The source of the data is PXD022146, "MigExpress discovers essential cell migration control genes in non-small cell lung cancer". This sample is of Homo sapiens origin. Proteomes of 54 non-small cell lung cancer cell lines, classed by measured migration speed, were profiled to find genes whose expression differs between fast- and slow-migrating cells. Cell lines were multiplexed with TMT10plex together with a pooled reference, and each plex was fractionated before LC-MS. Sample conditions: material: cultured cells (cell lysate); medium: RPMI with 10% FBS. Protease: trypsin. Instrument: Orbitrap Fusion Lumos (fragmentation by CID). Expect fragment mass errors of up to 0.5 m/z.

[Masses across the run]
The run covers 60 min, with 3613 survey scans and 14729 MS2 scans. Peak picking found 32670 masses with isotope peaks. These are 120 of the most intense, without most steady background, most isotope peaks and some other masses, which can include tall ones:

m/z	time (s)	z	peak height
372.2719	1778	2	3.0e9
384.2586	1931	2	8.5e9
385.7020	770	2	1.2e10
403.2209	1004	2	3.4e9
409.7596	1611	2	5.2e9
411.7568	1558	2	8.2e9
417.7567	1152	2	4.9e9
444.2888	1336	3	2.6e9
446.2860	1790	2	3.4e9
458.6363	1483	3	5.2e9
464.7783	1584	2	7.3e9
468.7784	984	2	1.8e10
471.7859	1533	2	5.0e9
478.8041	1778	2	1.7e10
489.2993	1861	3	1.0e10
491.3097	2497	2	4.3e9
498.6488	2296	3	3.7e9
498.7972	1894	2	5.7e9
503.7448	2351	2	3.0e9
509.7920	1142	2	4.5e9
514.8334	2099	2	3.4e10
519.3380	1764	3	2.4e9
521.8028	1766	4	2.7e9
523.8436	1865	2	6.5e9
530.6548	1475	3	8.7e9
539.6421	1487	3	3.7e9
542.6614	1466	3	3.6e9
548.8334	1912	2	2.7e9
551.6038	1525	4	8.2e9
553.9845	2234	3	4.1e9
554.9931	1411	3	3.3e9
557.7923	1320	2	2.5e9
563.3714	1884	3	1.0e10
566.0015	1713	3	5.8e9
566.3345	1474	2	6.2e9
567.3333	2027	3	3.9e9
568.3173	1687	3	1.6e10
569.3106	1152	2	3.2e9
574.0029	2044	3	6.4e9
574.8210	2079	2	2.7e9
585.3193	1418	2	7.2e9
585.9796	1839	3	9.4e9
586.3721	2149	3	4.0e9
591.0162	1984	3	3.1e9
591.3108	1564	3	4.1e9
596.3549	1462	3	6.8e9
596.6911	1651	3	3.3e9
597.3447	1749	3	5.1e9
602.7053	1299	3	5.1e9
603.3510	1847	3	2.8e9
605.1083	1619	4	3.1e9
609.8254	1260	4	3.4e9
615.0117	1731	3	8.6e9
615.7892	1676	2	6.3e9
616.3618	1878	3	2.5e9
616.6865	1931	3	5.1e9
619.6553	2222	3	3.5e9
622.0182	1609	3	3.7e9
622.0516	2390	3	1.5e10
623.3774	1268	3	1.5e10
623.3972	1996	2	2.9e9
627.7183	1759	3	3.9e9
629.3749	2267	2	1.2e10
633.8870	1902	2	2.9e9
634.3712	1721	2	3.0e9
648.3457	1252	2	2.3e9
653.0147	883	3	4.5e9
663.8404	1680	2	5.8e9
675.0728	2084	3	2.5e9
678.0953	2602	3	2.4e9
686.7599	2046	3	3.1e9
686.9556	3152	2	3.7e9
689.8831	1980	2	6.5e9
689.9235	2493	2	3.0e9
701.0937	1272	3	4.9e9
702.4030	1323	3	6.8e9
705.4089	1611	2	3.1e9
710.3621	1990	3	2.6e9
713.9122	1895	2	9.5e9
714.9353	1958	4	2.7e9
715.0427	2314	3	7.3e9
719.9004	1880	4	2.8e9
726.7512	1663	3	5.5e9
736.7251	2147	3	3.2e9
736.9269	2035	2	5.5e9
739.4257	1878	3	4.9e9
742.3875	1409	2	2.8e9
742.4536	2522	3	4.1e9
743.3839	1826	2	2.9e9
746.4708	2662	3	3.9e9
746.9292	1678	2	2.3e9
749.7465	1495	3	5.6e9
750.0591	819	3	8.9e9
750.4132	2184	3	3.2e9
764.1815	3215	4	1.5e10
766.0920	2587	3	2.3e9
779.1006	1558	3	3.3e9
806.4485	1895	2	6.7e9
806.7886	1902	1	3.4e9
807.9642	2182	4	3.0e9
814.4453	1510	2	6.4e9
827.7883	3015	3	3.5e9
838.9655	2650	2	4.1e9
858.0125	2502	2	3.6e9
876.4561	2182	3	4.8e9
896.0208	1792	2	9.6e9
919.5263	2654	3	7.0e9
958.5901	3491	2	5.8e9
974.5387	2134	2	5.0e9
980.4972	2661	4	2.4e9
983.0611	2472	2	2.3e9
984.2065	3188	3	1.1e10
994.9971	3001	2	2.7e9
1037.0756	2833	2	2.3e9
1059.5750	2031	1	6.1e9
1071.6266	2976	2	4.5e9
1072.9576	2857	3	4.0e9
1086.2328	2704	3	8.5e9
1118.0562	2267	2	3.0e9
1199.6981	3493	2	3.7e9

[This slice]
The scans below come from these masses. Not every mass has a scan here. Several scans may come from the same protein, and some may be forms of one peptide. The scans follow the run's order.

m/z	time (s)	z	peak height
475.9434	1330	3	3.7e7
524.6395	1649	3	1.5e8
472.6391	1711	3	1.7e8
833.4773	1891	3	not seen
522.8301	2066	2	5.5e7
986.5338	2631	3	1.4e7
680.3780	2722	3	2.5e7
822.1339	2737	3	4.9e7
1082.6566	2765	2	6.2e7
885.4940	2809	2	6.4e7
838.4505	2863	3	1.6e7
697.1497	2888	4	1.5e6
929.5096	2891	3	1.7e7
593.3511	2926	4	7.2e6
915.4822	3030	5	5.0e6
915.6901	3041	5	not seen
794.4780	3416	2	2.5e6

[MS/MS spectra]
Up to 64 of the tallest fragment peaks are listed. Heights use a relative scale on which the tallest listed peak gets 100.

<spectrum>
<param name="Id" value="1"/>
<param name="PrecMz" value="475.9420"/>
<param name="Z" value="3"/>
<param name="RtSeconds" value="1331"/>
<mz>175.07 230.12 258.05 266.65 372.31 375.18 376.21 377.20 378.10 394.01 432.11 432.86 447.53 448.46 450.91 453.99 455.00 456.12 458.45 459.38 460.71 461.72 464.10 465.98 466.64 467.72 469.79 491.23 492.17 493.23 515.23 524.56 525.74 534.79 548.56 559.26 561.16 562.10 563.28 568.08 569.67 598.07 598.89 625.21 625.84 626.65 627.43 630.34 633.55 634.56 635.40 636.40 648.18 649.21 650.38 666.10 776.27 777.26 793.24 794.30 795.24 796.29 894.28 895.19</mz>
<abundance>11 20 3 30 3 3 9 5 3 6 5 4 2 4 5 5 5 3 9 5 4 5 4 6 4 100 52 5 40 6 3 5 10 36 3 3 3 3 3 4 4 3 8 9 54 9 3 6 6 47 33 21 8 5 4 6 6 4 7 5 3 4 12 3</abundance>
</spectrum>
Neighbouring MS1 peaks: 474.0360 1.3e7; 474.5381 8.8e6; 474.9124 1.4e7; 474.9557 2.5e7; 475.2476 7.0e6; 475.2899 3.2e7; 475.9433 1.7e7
Peptide call: [+229.1629]-FDSSLDRK[+229.1629]
Confidence: 45%
Other contenders: anything else [55%]
Source protein: Peptidyl-prolyl cis-trans isomerase FKBP4 (FKBP4, Q02790), if the peptide is right
Peak assignments:
376.21,y1
266.65,y2++
467.72,y6++
492.17,b2
666.10,b4
894.28,b6
561.16,b3-H2O
648.18,b4-H2O
525.74,b7++ or y7++
469.79,prec-H2O+++
493.23,b2 13C
895.19,b6 13C

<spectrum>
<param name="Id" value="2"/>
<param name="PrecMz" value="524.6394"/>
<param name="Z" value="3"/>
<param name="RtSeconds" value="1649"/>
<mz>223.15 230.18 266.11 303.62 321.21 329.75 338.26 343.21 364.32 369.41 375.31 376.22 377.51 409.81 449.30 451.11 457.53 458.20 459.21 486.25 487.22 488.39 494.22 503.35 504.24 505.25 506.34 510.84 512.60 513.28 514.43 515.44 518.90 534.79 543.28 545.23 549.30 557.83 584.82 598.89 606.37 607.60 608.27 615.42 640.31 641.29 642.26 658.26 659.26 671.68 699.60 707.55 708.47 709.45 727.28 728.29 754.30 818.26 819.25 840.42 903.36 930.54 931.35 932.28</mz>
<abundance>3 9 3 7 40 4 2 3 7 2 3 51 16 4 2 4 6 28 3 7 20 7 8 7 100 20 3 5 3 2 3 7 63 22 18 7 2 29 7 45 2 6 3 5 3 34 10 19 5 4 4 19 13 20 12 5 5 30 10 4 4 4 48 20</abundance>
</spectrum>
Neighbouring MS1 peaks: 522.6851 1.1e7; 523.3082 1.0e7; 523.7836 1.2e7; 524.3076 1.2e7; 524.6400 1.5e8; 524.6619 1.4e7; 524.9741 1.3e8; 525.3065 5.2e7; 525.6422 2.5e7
Peptide call: [+229.1629]-LDSLC[+57.0215]LHQK[+229.1629]
Confidence: 99%
Source protein: Uncharacterized protein CXorf38 (CXorf38, Q8TB03)
Peak assignments:
376.22,y1
504.24,y2
641.29,y3
754.30,y4
377.51,y4++
557.83,y7++
615.42,y8++
343.21,b1
458.20,b2
545.23,b3
658.26,b4
329.75,b4++
818.26,b5
931.35,b6
534.79,b7++
598.89,b8++
486.25,y2-H2O
487.22,y2-NH3
640.31,b4-H2O
518.90,prec-H2O+++
459.21,b2 13C
488.39,y2-NH3 13C
505.25,y2 13C
642.26,y3 13C
659.26,b4 13C
819.25,b5 13C
932.28,b6 13C

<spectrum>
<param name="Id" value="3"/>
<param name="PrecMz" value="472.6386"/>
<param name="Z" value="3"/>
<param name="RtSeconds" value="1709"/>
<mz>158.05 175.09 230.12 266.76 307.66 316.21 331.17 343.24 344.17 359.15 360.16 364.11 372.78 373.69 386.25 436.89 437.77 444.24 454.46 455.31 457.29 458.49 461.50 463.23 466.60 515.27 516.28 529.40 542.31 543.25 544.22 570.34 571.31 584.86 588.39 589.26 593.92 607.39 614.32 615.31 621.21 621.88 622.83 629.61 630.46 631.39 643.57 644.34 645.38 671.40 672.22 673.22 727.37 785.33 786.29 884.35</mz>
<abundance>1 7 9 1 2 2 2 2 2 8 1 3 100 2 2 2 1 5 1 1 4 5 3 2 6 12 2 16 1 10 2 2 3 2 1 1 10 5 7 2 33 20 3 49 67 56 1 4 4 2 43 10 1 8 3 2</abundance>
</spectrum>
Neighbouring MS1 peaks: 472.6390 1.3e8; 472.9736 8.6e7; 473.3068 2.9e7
Peptide call: [+229.1629]-ELAELVK[+229.1629]R
Confidence: 99%
Source protein: Chromatin modification-related protein MEAF6 (MEAF6, Q9HAF1)
Peak assignments:
175.09,y1
631.39,y3
372.78,y4++
529.40,y7++
359.15,b1
543.25,b3
672.22,b4
785.33,b5
621.21,b7++
614.32,y3-NH3
444.24,a2
515.27,a3 or y2-NH3
466.60,prec-H2O+++
360.16,b1 13C
544.22,b3 13C
615.31,y3-NH3 13C
673.22,b4 13C
786.29,b5 13C

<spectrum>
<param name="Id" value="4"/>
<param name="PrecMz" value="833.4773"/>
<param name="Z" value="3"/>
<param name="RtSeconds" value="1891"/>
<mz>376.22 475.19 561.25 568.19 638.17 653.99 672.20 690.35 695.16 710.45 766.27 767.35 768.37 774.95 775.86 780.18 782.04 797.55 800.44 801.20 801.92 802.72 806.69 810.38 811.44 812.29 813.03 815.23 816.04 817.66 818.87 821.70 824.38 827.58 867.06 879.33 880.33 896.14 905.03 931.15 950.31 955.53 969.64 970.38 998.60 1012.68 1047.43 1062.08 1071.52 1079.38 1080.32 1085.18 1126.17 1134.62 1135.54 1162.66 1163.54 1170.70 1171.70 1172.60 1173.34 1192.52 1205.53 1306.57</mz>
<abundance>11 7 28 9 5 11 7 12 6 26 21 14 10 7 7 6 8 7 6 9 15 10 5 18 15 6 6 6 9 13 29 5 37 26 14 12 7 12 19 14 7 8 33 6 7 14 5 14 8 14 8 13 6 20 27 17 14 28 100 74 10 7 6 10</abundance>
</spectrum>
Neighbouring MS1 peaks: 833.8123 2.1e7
Peptide call: [+229.1629]-TGSYGALAEITASK[+229.1629]EGQK[+229.1629]
Confidence: 99%
Source protein: Protein phosphatase 1 regulatory subunit 12A (PPP1R12A, O14974)
Peak assignments:
376.22,y1
561.25,y3
690.35,y4
1134.62,y6
1205.53,y7
1306.57,y8
653.99,y8++
710.45,y9++
774.95,y10++
810.38,y11++
867.06,y12++
931.15,y14++
1012.68,y15++
475.19,b3
638.17,b4
695.16,b5
766.27,b6
879.33,b7
950.31,b8
1079.38,b9
1192.52,b10
905.03,b14++
969.64,b15++
1062.08,b17++
672.20,y4-H2O
896.14,b14-H2O++
827.58,prec-H2O+++
880.33,b7 13C
1080.32,b9 13C

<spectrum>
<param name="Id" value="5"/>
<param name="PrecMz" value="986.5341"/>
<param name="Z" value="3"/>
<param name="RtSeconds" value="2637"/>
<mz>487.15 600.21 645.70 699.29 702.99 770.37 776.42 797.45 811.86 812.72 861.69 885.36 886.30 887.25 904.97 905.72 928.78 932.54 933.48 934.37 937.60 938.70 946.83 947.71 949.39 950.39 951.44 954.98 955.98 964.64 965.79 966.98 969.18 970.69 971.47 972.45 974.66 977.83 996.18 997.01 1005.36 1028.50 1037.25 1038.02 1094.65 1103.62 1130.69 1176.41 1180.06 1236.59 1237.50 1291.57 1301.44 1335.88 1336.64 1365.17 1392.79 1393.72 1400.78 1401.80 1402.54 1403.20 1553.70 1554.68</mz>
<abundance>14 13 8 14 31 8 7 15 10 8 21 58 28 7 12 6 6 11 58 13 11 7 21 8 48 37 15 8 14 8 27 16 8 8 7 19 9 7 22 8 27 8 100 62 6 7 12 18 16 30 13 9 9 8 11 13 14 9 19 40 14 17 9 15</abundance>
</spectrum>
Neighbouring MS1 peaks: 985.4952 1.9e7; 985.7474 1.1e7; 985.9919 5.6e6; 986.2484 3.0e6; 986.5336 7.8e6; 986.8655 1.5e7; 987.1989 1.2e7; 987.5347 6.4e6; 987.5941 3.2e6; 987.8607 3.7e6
Peptide call: [+229.1629]-GAEIVADTFRDFAVSTVPVSGPSHLR
Confidence: 99%
Source protein: Putative hydrolase DDAH2 (DDAH2, O95865)
Peak assignments:
949.39,y9
1236.59,y12
1553.70,y15
1037.25,y19++
1180.06,y22++
1336.64,y25++
487.15,b3
600.21,b4
699.29,b5
770.37,b6
885.36,b7
702.99,b11++
776.42,b12++
811.86,b13++
904.97,b15++
955.98,b16++
1005.36,b17++
996.18,b17-H2O++
861.69,b14++ or y24-H2O+++
886.30,b7 13C
950.39,y9 13C
1237.50,y12 13C

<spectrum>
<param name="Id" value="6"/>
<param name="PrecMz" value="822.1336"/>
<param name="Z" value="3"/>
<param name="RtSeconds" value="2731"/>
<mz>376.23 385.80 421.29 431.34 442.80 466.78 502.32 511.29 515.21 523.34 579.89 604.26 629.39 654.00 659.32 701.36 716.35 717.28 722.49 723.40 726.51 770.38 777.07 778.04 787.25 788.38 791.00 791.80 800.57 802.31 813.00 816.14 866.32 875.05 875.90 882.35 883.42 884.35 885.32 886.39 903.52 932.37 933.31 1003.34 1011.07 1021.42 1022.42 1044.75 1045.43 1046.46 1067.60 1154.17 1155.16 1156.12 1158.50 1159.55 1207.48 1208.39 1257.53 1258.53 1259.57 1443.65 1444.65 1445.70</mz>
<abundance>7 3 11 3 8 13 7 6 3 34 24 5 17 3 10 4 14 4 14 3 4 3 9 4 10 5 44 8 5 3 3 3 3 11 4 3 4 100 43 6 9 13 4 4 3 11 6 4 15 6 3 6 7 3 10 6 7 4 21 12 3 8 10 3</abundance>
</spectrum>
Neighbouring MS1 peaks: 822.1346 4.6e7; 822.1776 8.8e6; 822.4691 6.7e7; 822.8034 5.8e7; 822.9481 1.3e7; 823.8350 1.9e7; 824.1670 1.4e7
Peptide call: [+229.1629]-TLASVC[+57.0215]ALLVWHPAGPGEK[+229.1629]
Confidence: 99%
Source protein: Microtubule-associated protein 1S (MAP1S, Q66K74)
Peak assignments:
376.23,y1
659.32,y4
716.35,y5
787.25,y6
884.35,y7
442.80,y7++
1021.42,y8
1207.48,y9
604.26,y9++
802.31,y13++
882.35,y14++
1011.07,y17++
1067.60,y18++
515.21,b3
932.37,b7
466.78,b7++
1045.43,b8
523.34,b8++
1158.50,b9
579.89,b9++
1257.53,b10
629.39,b10++
1443.65,b11
722.49,b11++
791.00,b12++
875.05,b14++
903.52,b15++
770.38,y6-NH3
1003.34,y8-H2O
717.28,y5 13C
788.38,y6 13C
885.32,y7 13C
933.31,b7 13C
1022.42,y8 13C
1046.46,b8 13C
1159.55,b9 13C
1208.39,y9 13C
1258.53,b10 13C

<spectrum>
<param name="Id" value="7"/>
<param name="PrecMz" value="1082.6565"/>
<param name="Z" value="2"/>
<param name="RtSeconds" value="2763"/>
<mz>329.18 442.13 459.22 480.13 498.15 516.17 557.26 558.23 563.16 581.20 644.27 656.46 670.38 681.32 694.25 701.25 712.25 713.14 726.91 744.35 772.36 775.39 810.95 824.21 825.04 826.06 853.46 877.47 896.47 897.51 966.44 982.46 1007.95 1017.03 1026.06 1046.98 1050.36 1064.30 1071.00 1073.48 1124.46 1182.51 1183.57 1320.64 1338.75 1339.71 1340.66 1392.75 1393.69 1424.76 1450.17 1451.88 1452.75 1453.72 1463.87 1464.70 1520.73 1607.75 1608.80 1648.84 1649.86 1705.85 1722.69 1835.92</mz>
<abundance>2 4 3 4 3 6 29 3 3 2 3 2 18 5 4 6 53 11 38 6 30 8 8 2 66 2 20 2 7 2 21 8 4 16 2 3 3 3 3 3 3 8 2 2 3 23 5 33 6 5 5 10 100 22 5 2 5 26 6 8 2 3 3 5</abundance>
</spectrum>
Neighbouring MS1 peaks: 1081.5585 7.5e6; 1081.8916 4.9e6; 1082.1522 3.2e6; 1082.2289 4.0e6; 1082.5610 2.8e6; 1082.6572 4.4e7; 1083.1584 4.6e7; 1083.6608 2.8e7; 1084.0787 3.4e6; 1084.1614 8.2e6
Peptide call: [+229.1629]-VLDSGAPIK[+229.1629]IPVGPETL
Confidence: 99%
Source protein: ATP synthase F(1) complex subunit beta, mitochondrial (ATP5F1B, P06576)
Peak assignments:
459.22,y4
516.17,y5
712.25,y7
1182.51,y9
1392.75,y11
1463.87,y12
1520.73,y13
1607.75,y14
1835.92,y16
329.18,b1
557.26,b3
644.27,b4
701.25,b5
772.36,b6
982.46,b8
1339.71,b9
670.38,b9++
1452.75,b10
726.91,b10++
775.39,b11++
1648.84,b12
825.04,b12++
966.44,b15++
1017.03,b16++
498.15,y5-H2O
694.25,y7-H2O
744.35,a6
1424.76,a10
1073.48,prec-H2O++
558.23,b3 13C
713.14,y7 13C
1183.57,y9 13C
1340.66,b9 13C
1393.69,y11 13C
1453.72,b10 13C
1464.70,y12 13C
1608.80,y14 13C
1649.86,b12 13C

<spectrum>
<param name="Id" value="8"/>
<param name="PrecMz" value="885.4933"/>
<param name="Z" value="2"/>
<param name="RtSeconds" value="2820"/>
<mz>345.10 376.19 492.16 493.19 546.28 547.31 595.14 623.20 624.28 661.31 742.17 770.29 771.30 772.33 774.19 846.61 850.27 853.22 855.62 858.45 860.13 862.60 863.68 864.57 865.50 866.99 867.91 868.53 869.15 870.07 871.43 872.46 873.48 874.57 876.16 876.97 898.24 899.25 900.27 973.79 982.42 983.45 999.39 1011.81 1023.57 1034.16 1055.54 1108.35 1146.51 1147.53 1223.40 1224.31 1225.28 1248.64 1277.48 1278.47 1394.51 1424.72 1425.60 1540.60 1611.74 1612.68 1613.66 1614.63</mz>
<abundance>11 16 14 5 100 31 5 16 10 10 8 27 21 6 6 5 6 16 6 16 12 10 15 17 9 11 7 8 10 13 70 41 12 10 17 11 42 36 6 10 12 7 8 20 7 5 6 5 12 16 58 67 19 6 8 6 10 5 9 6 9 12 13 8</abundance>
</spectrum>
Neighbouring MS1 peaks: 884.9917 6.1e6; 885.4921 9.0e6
Peptide call: unidentified

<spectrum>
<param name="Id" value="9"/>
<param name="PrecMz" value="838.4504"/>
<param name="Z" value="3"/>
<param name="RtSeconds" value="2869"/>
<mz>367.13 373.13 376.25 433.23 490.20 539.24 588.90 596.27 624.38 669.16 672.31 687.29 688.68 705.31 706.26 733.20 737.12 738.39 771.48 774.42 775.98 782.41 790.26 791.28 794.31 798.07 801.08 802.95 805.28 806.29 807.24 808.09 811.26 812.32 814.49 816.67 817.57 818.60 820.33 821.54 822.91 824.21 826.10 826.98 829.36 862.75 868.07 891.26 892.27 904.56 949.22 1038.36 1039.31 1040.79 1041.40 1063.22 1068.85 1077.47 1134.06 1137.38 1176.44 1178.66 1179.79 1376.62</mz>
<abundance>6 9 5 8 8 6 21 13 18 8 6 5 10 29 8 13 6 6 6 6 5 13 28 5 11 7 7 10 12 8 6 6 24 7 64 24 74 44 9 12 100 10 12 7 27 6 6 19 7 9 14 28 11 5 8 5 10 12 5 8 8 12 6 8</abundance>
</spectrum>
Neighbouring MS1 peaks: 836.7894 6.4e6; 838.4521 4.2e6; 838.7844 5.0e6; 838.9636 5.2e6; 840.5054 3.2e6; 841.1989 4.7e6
Peptide call: [+229.1629]-FLSQPFQVAEVFTGHM[+31.9898]GK[+229.1629]
Confidence: 90%
Source protein: ATP synthase F(1) complex subunit beta, mitochondrial (ATP5F1B, P06576)
Peak assignments:
376.25,y1
433.23,y2
596.27,y3
733.20,y4
367.13,y4++
790.26,y5
891.26,y6
1038.36,y7
1137.38,y8
669.16,y10++
1068.85,y17++
490.20,b2
705.31,b4
1077.47,b7
1176.44,b8
588.90,b8++
624.38,b9++
1376.62,b10
688.68,b10++
738.39,b11++
1041.40,b16++
687.29,b4-H2O
802.95,b12-H2O++
706.26,b4 13C
791.28,y5 13C
892.27,y6 13C
1039.31,y7 13C

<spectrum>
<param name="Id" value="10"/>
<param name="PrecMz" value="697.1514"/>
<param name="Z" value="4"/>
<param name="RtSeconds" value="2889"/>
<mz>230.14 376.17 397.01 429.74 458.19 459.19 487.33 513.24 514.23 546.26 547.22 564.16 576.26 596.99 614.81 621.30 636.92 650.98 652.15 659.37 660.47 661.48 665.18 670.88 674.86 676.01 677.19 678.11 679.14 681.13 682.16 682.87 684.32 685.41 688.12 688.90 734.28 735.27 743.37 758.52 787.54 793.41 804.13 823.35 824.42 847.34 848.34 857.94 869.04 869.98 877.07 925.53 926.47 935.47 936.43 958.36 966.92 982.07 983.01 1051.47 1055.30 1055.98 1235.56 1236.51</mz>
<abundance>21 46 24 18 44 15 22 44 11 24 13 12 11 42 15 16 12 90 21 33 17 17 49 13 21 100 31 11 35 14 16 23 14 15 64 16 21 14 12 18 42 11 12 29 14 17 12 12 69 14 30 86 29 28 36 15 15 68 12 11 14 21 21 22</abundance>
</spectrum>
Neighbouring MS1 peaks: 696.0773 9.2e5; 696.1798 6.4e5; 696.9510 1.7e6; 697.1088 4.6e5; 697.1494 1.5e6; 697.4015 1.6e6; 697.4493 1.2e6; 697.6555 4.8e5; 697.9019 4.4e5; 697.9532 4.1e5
Peptide call: [+229.1629]-ASIK[+229.1629]DVLDSEGYLLFYHK[+229.1629]
Confidence: 99%
Source protein: Ubiquitin carboxyl-terminal hydrolase 27 (USP27X, A6NNY8) (or a close relative)
Peak assignments:
376.17,y1
513.24,y2
823.35,y4
936.43,y5
743.37,y10++
857.94,y12++
429.74,b4++
487.33,b5++
650.98,b8++
787.54,b11++
869.04,b12++
925.53,b13++
982.07,b14++
1055.98,b15++
685.41,b9-H2O++
514.23,y2 13C
824.42,y4 13C

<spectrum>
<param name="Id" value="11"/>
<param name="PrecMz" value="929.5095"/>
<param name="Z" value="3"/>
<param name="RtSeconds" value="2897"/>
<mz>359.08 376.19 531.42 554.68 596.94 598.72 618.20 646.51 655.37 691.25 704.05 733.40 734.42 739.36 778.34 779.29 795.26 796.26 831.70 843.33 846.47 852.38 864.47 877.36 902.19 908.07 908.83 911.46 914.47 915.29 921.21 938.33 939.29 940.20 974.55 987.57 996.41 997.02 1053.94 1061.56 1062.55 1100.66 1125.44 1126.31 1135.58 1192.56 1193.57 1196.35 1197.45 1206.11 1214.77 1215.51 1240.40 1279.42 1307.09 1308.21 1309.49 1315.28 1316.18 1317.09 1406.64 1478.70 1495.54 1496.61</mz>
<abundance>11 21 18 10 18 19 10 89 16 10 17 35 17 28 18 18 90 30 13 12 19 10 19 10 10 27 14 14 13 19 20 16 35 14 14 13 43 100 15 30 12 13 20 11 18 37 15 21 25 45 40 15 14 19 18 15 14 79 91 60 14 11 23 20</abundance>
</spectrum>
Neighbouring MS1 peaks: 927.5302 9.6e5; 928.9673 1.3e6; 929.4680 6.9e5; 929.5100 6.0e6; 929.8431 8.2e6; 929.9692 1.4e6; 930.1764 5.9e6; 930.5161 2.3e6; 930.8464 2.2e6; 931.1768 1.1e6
Peptide call: [+229.1629]-EGTYDGSWALADVMSQLK[+229.1629]K[+229.1629]
Confidence: 99%
Source protein: Probable ATP-dependent RNA helicase DDX27 (DDX27, Q96GQ7)
Peak assignments:
376.19,y1
733.40,y2
846.47,y3
974.55,y4
1061.56,y5
531.42,y5++
1192.56,y6
596.94,y6++
1406.64,y8
831.70,y11++
997.02,y14++
1053.94,y15++
1135.58,y16++
1214.77,y18++
359.08,b1
795.26,b5
852.38,b6
939.29,b7
1125.44,b8
1196.35,b9
598.72,b9++
1309.49,b10
655.37,b10++
691.25,b11++
1495.54,b12
1206.11,b18++
987.57,y14-H2O++
921.21,b7-H2O
646.51,y7++ or b10-H2O++
739.36,y9++ or b12-H2O++
734.42,y2 13C
796.26,b5 13C
940.20,b7 13C
1062.55,y5 13C
1126.31,b8 13C
1193.57,y6 13C
1496.61,b12 13C

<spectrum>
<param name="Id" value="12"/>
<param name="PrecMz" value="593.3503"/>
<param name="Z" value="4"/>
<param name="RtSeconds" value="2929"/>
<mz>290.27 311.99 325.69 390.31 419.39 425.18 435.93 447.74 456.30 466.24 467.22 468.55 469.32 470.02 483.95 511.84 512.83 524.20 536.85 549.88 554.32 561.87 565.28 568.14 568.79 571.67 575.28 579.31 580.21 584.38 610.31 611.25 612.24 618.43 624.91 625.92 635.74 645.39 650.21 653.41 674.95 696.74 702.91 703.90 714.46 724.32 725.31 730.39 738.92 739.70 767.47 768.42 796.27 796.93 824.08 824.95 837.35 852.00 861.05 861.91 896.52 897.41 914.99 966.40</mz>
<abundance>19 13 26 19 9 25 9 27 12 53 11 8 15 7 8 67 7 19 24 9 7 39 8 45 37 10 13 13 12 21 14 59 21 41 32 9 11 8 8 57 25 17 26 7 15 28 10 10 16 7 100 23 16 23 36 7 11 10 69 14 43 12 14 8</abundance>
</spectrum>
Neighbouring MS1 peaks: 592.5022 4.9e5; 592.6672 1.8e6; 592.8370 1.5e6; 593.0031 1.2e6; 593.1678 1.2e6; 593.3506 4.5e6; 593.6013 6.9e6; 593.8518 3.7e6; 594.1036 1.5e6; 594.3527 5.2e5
Peptide call: [+229.1629]-VHIAEDQLIGVELLSVLHR
Confidence: 99%
Source protein: HEAT repeat-containing protein 5B (HEATR5B, Q9P2D3)
Peak assignments:
311.99,y2
425.18,y3
524.20,y4
611.25,y5
724.32,y6
837.35,y7
419.39,y7++
966.40,y8
483.95,y8++
561.87,y10++
618.43,y11++
674.95,y12++
738.92,y13++
796.27,y14++
861.05,y15++
896.52,y16++
466.24,b2
579.31,b3
290.27,b3++
650.21,b4
325.69,b4++
390.31,b5++
447.74,b6++
511.84,b7++
568.14,b8++
624.91,b9++
653.41,b10++
702.91,b11++
767.47,b12++
824.08,b13++
467.22,b2 13C
612.24,y5 13C
725.31,y6 13C

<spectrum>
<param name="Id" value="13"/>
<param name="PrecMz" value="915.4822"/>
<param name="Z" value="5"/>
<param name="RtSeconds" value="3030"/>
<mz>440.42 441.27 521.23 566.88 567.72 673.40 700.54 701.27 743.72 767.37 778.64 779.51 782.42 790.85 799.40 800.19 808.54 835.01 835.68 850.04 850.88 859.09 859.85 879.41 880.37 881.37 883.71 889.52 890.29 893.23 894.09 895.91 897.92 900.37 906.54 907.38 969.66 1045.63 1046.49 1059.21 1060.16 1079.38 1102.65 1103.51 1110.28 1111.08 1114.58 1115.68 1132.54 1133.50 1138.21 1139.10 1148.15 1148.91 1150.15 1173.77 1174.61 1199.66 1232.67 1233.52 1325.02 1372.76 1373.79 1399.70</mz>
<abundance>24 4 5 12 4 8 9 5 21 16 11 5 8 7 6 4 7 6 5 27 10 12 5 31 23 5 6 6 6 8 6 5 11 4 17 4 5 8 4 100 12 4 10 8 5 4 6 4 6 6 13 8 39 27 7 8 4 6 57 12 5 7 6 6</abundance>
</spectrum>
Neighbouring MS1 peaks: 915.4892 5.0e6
Peptide call: [+229.1629]-AM[+15.9949]AVLTDHPYASLTLPDDAAADC[+57.0215]LFLRPGLPGVPPFLLHR
Confidence: 90%
Source protein: Putative hydrolase DDAH2 (DDAH2, O95865)
Peak assignments:
782.42,y6
879.41,y7
440.42,y7++
1132.54,y10
566.88,y10++
1399.70,y13
700.54,y13++
778.64,y14++
835.01,y15++
1102.65,y19++
1138.21,y20++
1173.77,y21++
1372.76,y25++
808.54,b13++
859.09,b14++
1059.21,b27+++
1148.15,b30+++
1232.67,b33+++

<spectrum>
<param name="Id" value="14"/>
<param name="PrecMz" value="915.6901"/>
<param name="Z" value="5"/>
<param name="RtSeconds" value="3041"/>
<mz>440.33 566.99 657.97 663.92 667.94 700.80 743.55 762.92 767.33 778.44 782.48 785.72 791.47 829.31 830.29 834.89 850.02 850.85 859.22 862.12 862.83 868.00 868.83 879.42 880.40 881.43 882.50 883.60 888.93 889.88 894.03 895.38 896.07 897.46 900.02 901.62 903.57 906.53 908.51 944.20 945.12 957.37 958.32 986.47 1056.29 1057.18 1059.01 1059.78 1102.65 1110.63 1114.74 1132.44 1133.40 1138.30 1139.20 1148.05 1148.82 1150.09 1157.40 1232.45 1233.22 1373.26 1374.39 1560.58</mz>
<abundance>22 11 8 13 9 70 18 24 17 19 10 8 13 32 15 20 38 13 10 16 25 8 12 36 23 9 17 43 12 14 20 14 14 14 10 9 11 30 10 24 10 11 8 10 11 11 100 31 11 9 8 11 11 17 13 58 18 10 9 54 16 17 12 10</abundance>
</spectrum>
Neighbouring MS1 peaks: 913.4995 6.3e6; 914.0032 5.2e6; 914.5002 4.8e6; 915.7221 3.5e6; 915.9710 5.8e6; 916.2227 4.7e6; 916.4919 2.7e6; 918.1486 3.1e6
Peptide call: [+229.1629]-AM[+15.9949]AVLTDHPYASLTLPDDAAADC[+57.0215]LFLRPGLPGVPPFLLHR via the M+1 peak
Confidence: 75%
Other contenders: [+229.1629]-AMAVLTDHPYASLTLP[+15.9949]DDAAADC[+57.0215]LFLRPGLPGVPPFLLHR via the M+1 peak [5%]; anything else [20%]
Source protein: Putative hydrolase DDAH2 (DDAH2, O95865), if the peptide is right
Peak assignments (best match):
782.48,y6
879.42,y7
440.33,y7++
1132.44,y10
566.99,y10++
700.80,y13++
778.44,y14++
908.51,y16++
1102.65,y19++
1138.30,y20++
883.60,y24+++
859.22,b14++
1150.09,b20++
1059.01,b27+++
1148.05,b30+++
1232.45,b33+++
880.40,y7 13C

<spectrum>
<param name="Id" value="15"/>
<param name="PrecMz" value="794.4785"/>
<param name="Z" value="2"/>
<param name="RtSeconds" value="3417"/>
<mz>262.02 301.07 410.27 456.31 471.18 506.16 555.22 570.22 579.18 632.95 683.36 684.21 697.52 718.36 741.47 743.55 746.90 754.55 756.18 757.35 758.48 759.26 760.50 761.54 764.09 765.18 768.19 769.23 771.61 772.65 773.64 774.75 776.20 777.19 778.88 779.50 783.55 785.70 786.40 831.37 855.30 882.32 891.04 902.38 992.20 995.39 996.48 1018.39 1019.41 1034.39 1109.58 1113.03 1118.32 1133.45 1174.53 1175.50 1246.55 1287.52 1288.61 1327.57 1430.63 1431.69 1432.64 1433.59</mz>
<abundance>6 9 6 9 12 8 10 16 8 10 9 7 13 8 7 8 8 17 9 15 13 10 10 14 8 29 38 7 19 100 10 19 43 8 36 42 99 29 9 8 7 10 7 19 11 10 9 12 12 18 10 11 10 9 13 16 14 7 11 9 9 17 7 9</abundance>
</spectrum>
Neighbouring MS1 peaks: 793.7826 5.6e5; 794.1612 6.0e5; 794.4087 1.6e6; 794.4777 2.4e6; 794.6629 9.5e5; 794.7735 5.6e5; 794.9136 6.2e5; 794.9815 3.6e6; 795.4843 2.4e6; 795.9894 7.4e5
Peptide call: [+229.1629]-ALGVLAQLIW[+31.9898]SR
Confidence: 40%
Other contenders: anything else [60%]
Source protein: Citrate synthase, mitochondrial (CS, O75390), if the peptide is right
Peak assignments:
262.02,y2
1018.39,y8
1174.53,y10
1287.52,y11
301.07,b1
471.18,b3
570.22,b4
683.36,b5
754.55,b6
882.32,b7
995.39,b8
785.70,prec-H2O++

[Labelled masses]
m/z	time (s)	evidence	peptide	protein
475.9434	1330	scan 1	[+229.1629]-FDSSLDRK[+229.1629] (only a guess)	FKBP4, if the peptide is right
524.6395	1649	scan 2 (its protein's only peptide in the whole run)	[+229.1629]-LDSLC[+57.0215]LHQK[+229.1629]	CXorf38 (rests on one peptide)
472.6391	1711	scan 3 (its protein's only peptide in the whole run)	[+229.1629]-ELAELVK[+229.1629]R	MEAF6 (rests on one peptide)
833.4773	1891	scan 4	[+229.1629]-TGSYGALAEITASK[+229.1629]EGQK[+229.1629]	PPP1R12A
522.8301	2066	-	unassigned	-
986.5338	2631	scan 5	[+229.1629]-GAEIVADTFRDFAVSTVPVSGPSHLR	DDAH2
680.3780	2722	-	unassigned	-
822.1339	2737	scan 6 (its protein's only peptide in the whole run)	[+229.1629]-TLASVC[+57.0215]ALLVWHPAGPGEK[+229.1629]	MAP1S (rests on one peptide)
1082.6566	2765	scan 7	[+229.1629]-VLDSGAPIK[+229.1629]IPVGPETL	ATP5F1B
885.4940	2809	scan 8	unassigned	-
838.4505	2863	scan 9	[+229.1629]-FLSQPFQVAEVFTGHM[+31.9898]GK[+229.1629]	ATP5F1B
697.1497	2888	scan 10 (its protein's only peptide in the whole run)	[+229.1629]-ASIK[+229.1629]DVLDSEGYLLFYHK[+229.1629]	USP27X (or a close relative) (rests on one peptide)
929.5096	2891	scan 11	[+229.1629]-EGTYDGSWALADVMSQLK[+229.1629]K[+229.1629]	DDX27
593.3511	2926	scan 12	[+229.1629]-VHIAEDQLIGVELLSVLHR	HEATR5B
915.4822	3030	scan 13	[+229.1629]-AM[+15.9949]AVLTDHPYASLTLPDDAAADC[+57.0215]LFLRPGLPGVPPFLLHR	DDAH2
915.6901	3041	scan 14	[+229.1629]-AM[+15.9949]AVLTDHPYASLTLPDDAAADC[+57.0215]LFLRPGLPGVPPFLLHR via the M+1 peak (uncertain)	DDAH2, if the peptide is right
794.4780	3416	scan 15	[+229.1629]-ALGVLAQLIW[+31.9898]SR (only a guess)	CS, if the peptide is right

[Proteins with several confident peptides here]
- Scans 5 and 13: 2 peptides of Putative hydrolase DDAH2 (DDAH2, O95865). These scans cover residues 148-173 and 198-237 of its 285 residues. Scan 14 may belong here too.
- Scans 7 and 9: 2 peptides of ATP synthase F(1) complex subunit beta, mitochondrial (ATP5F1B, P06576). These scans cover residues 125-141 and 463-480 of its 529 residues.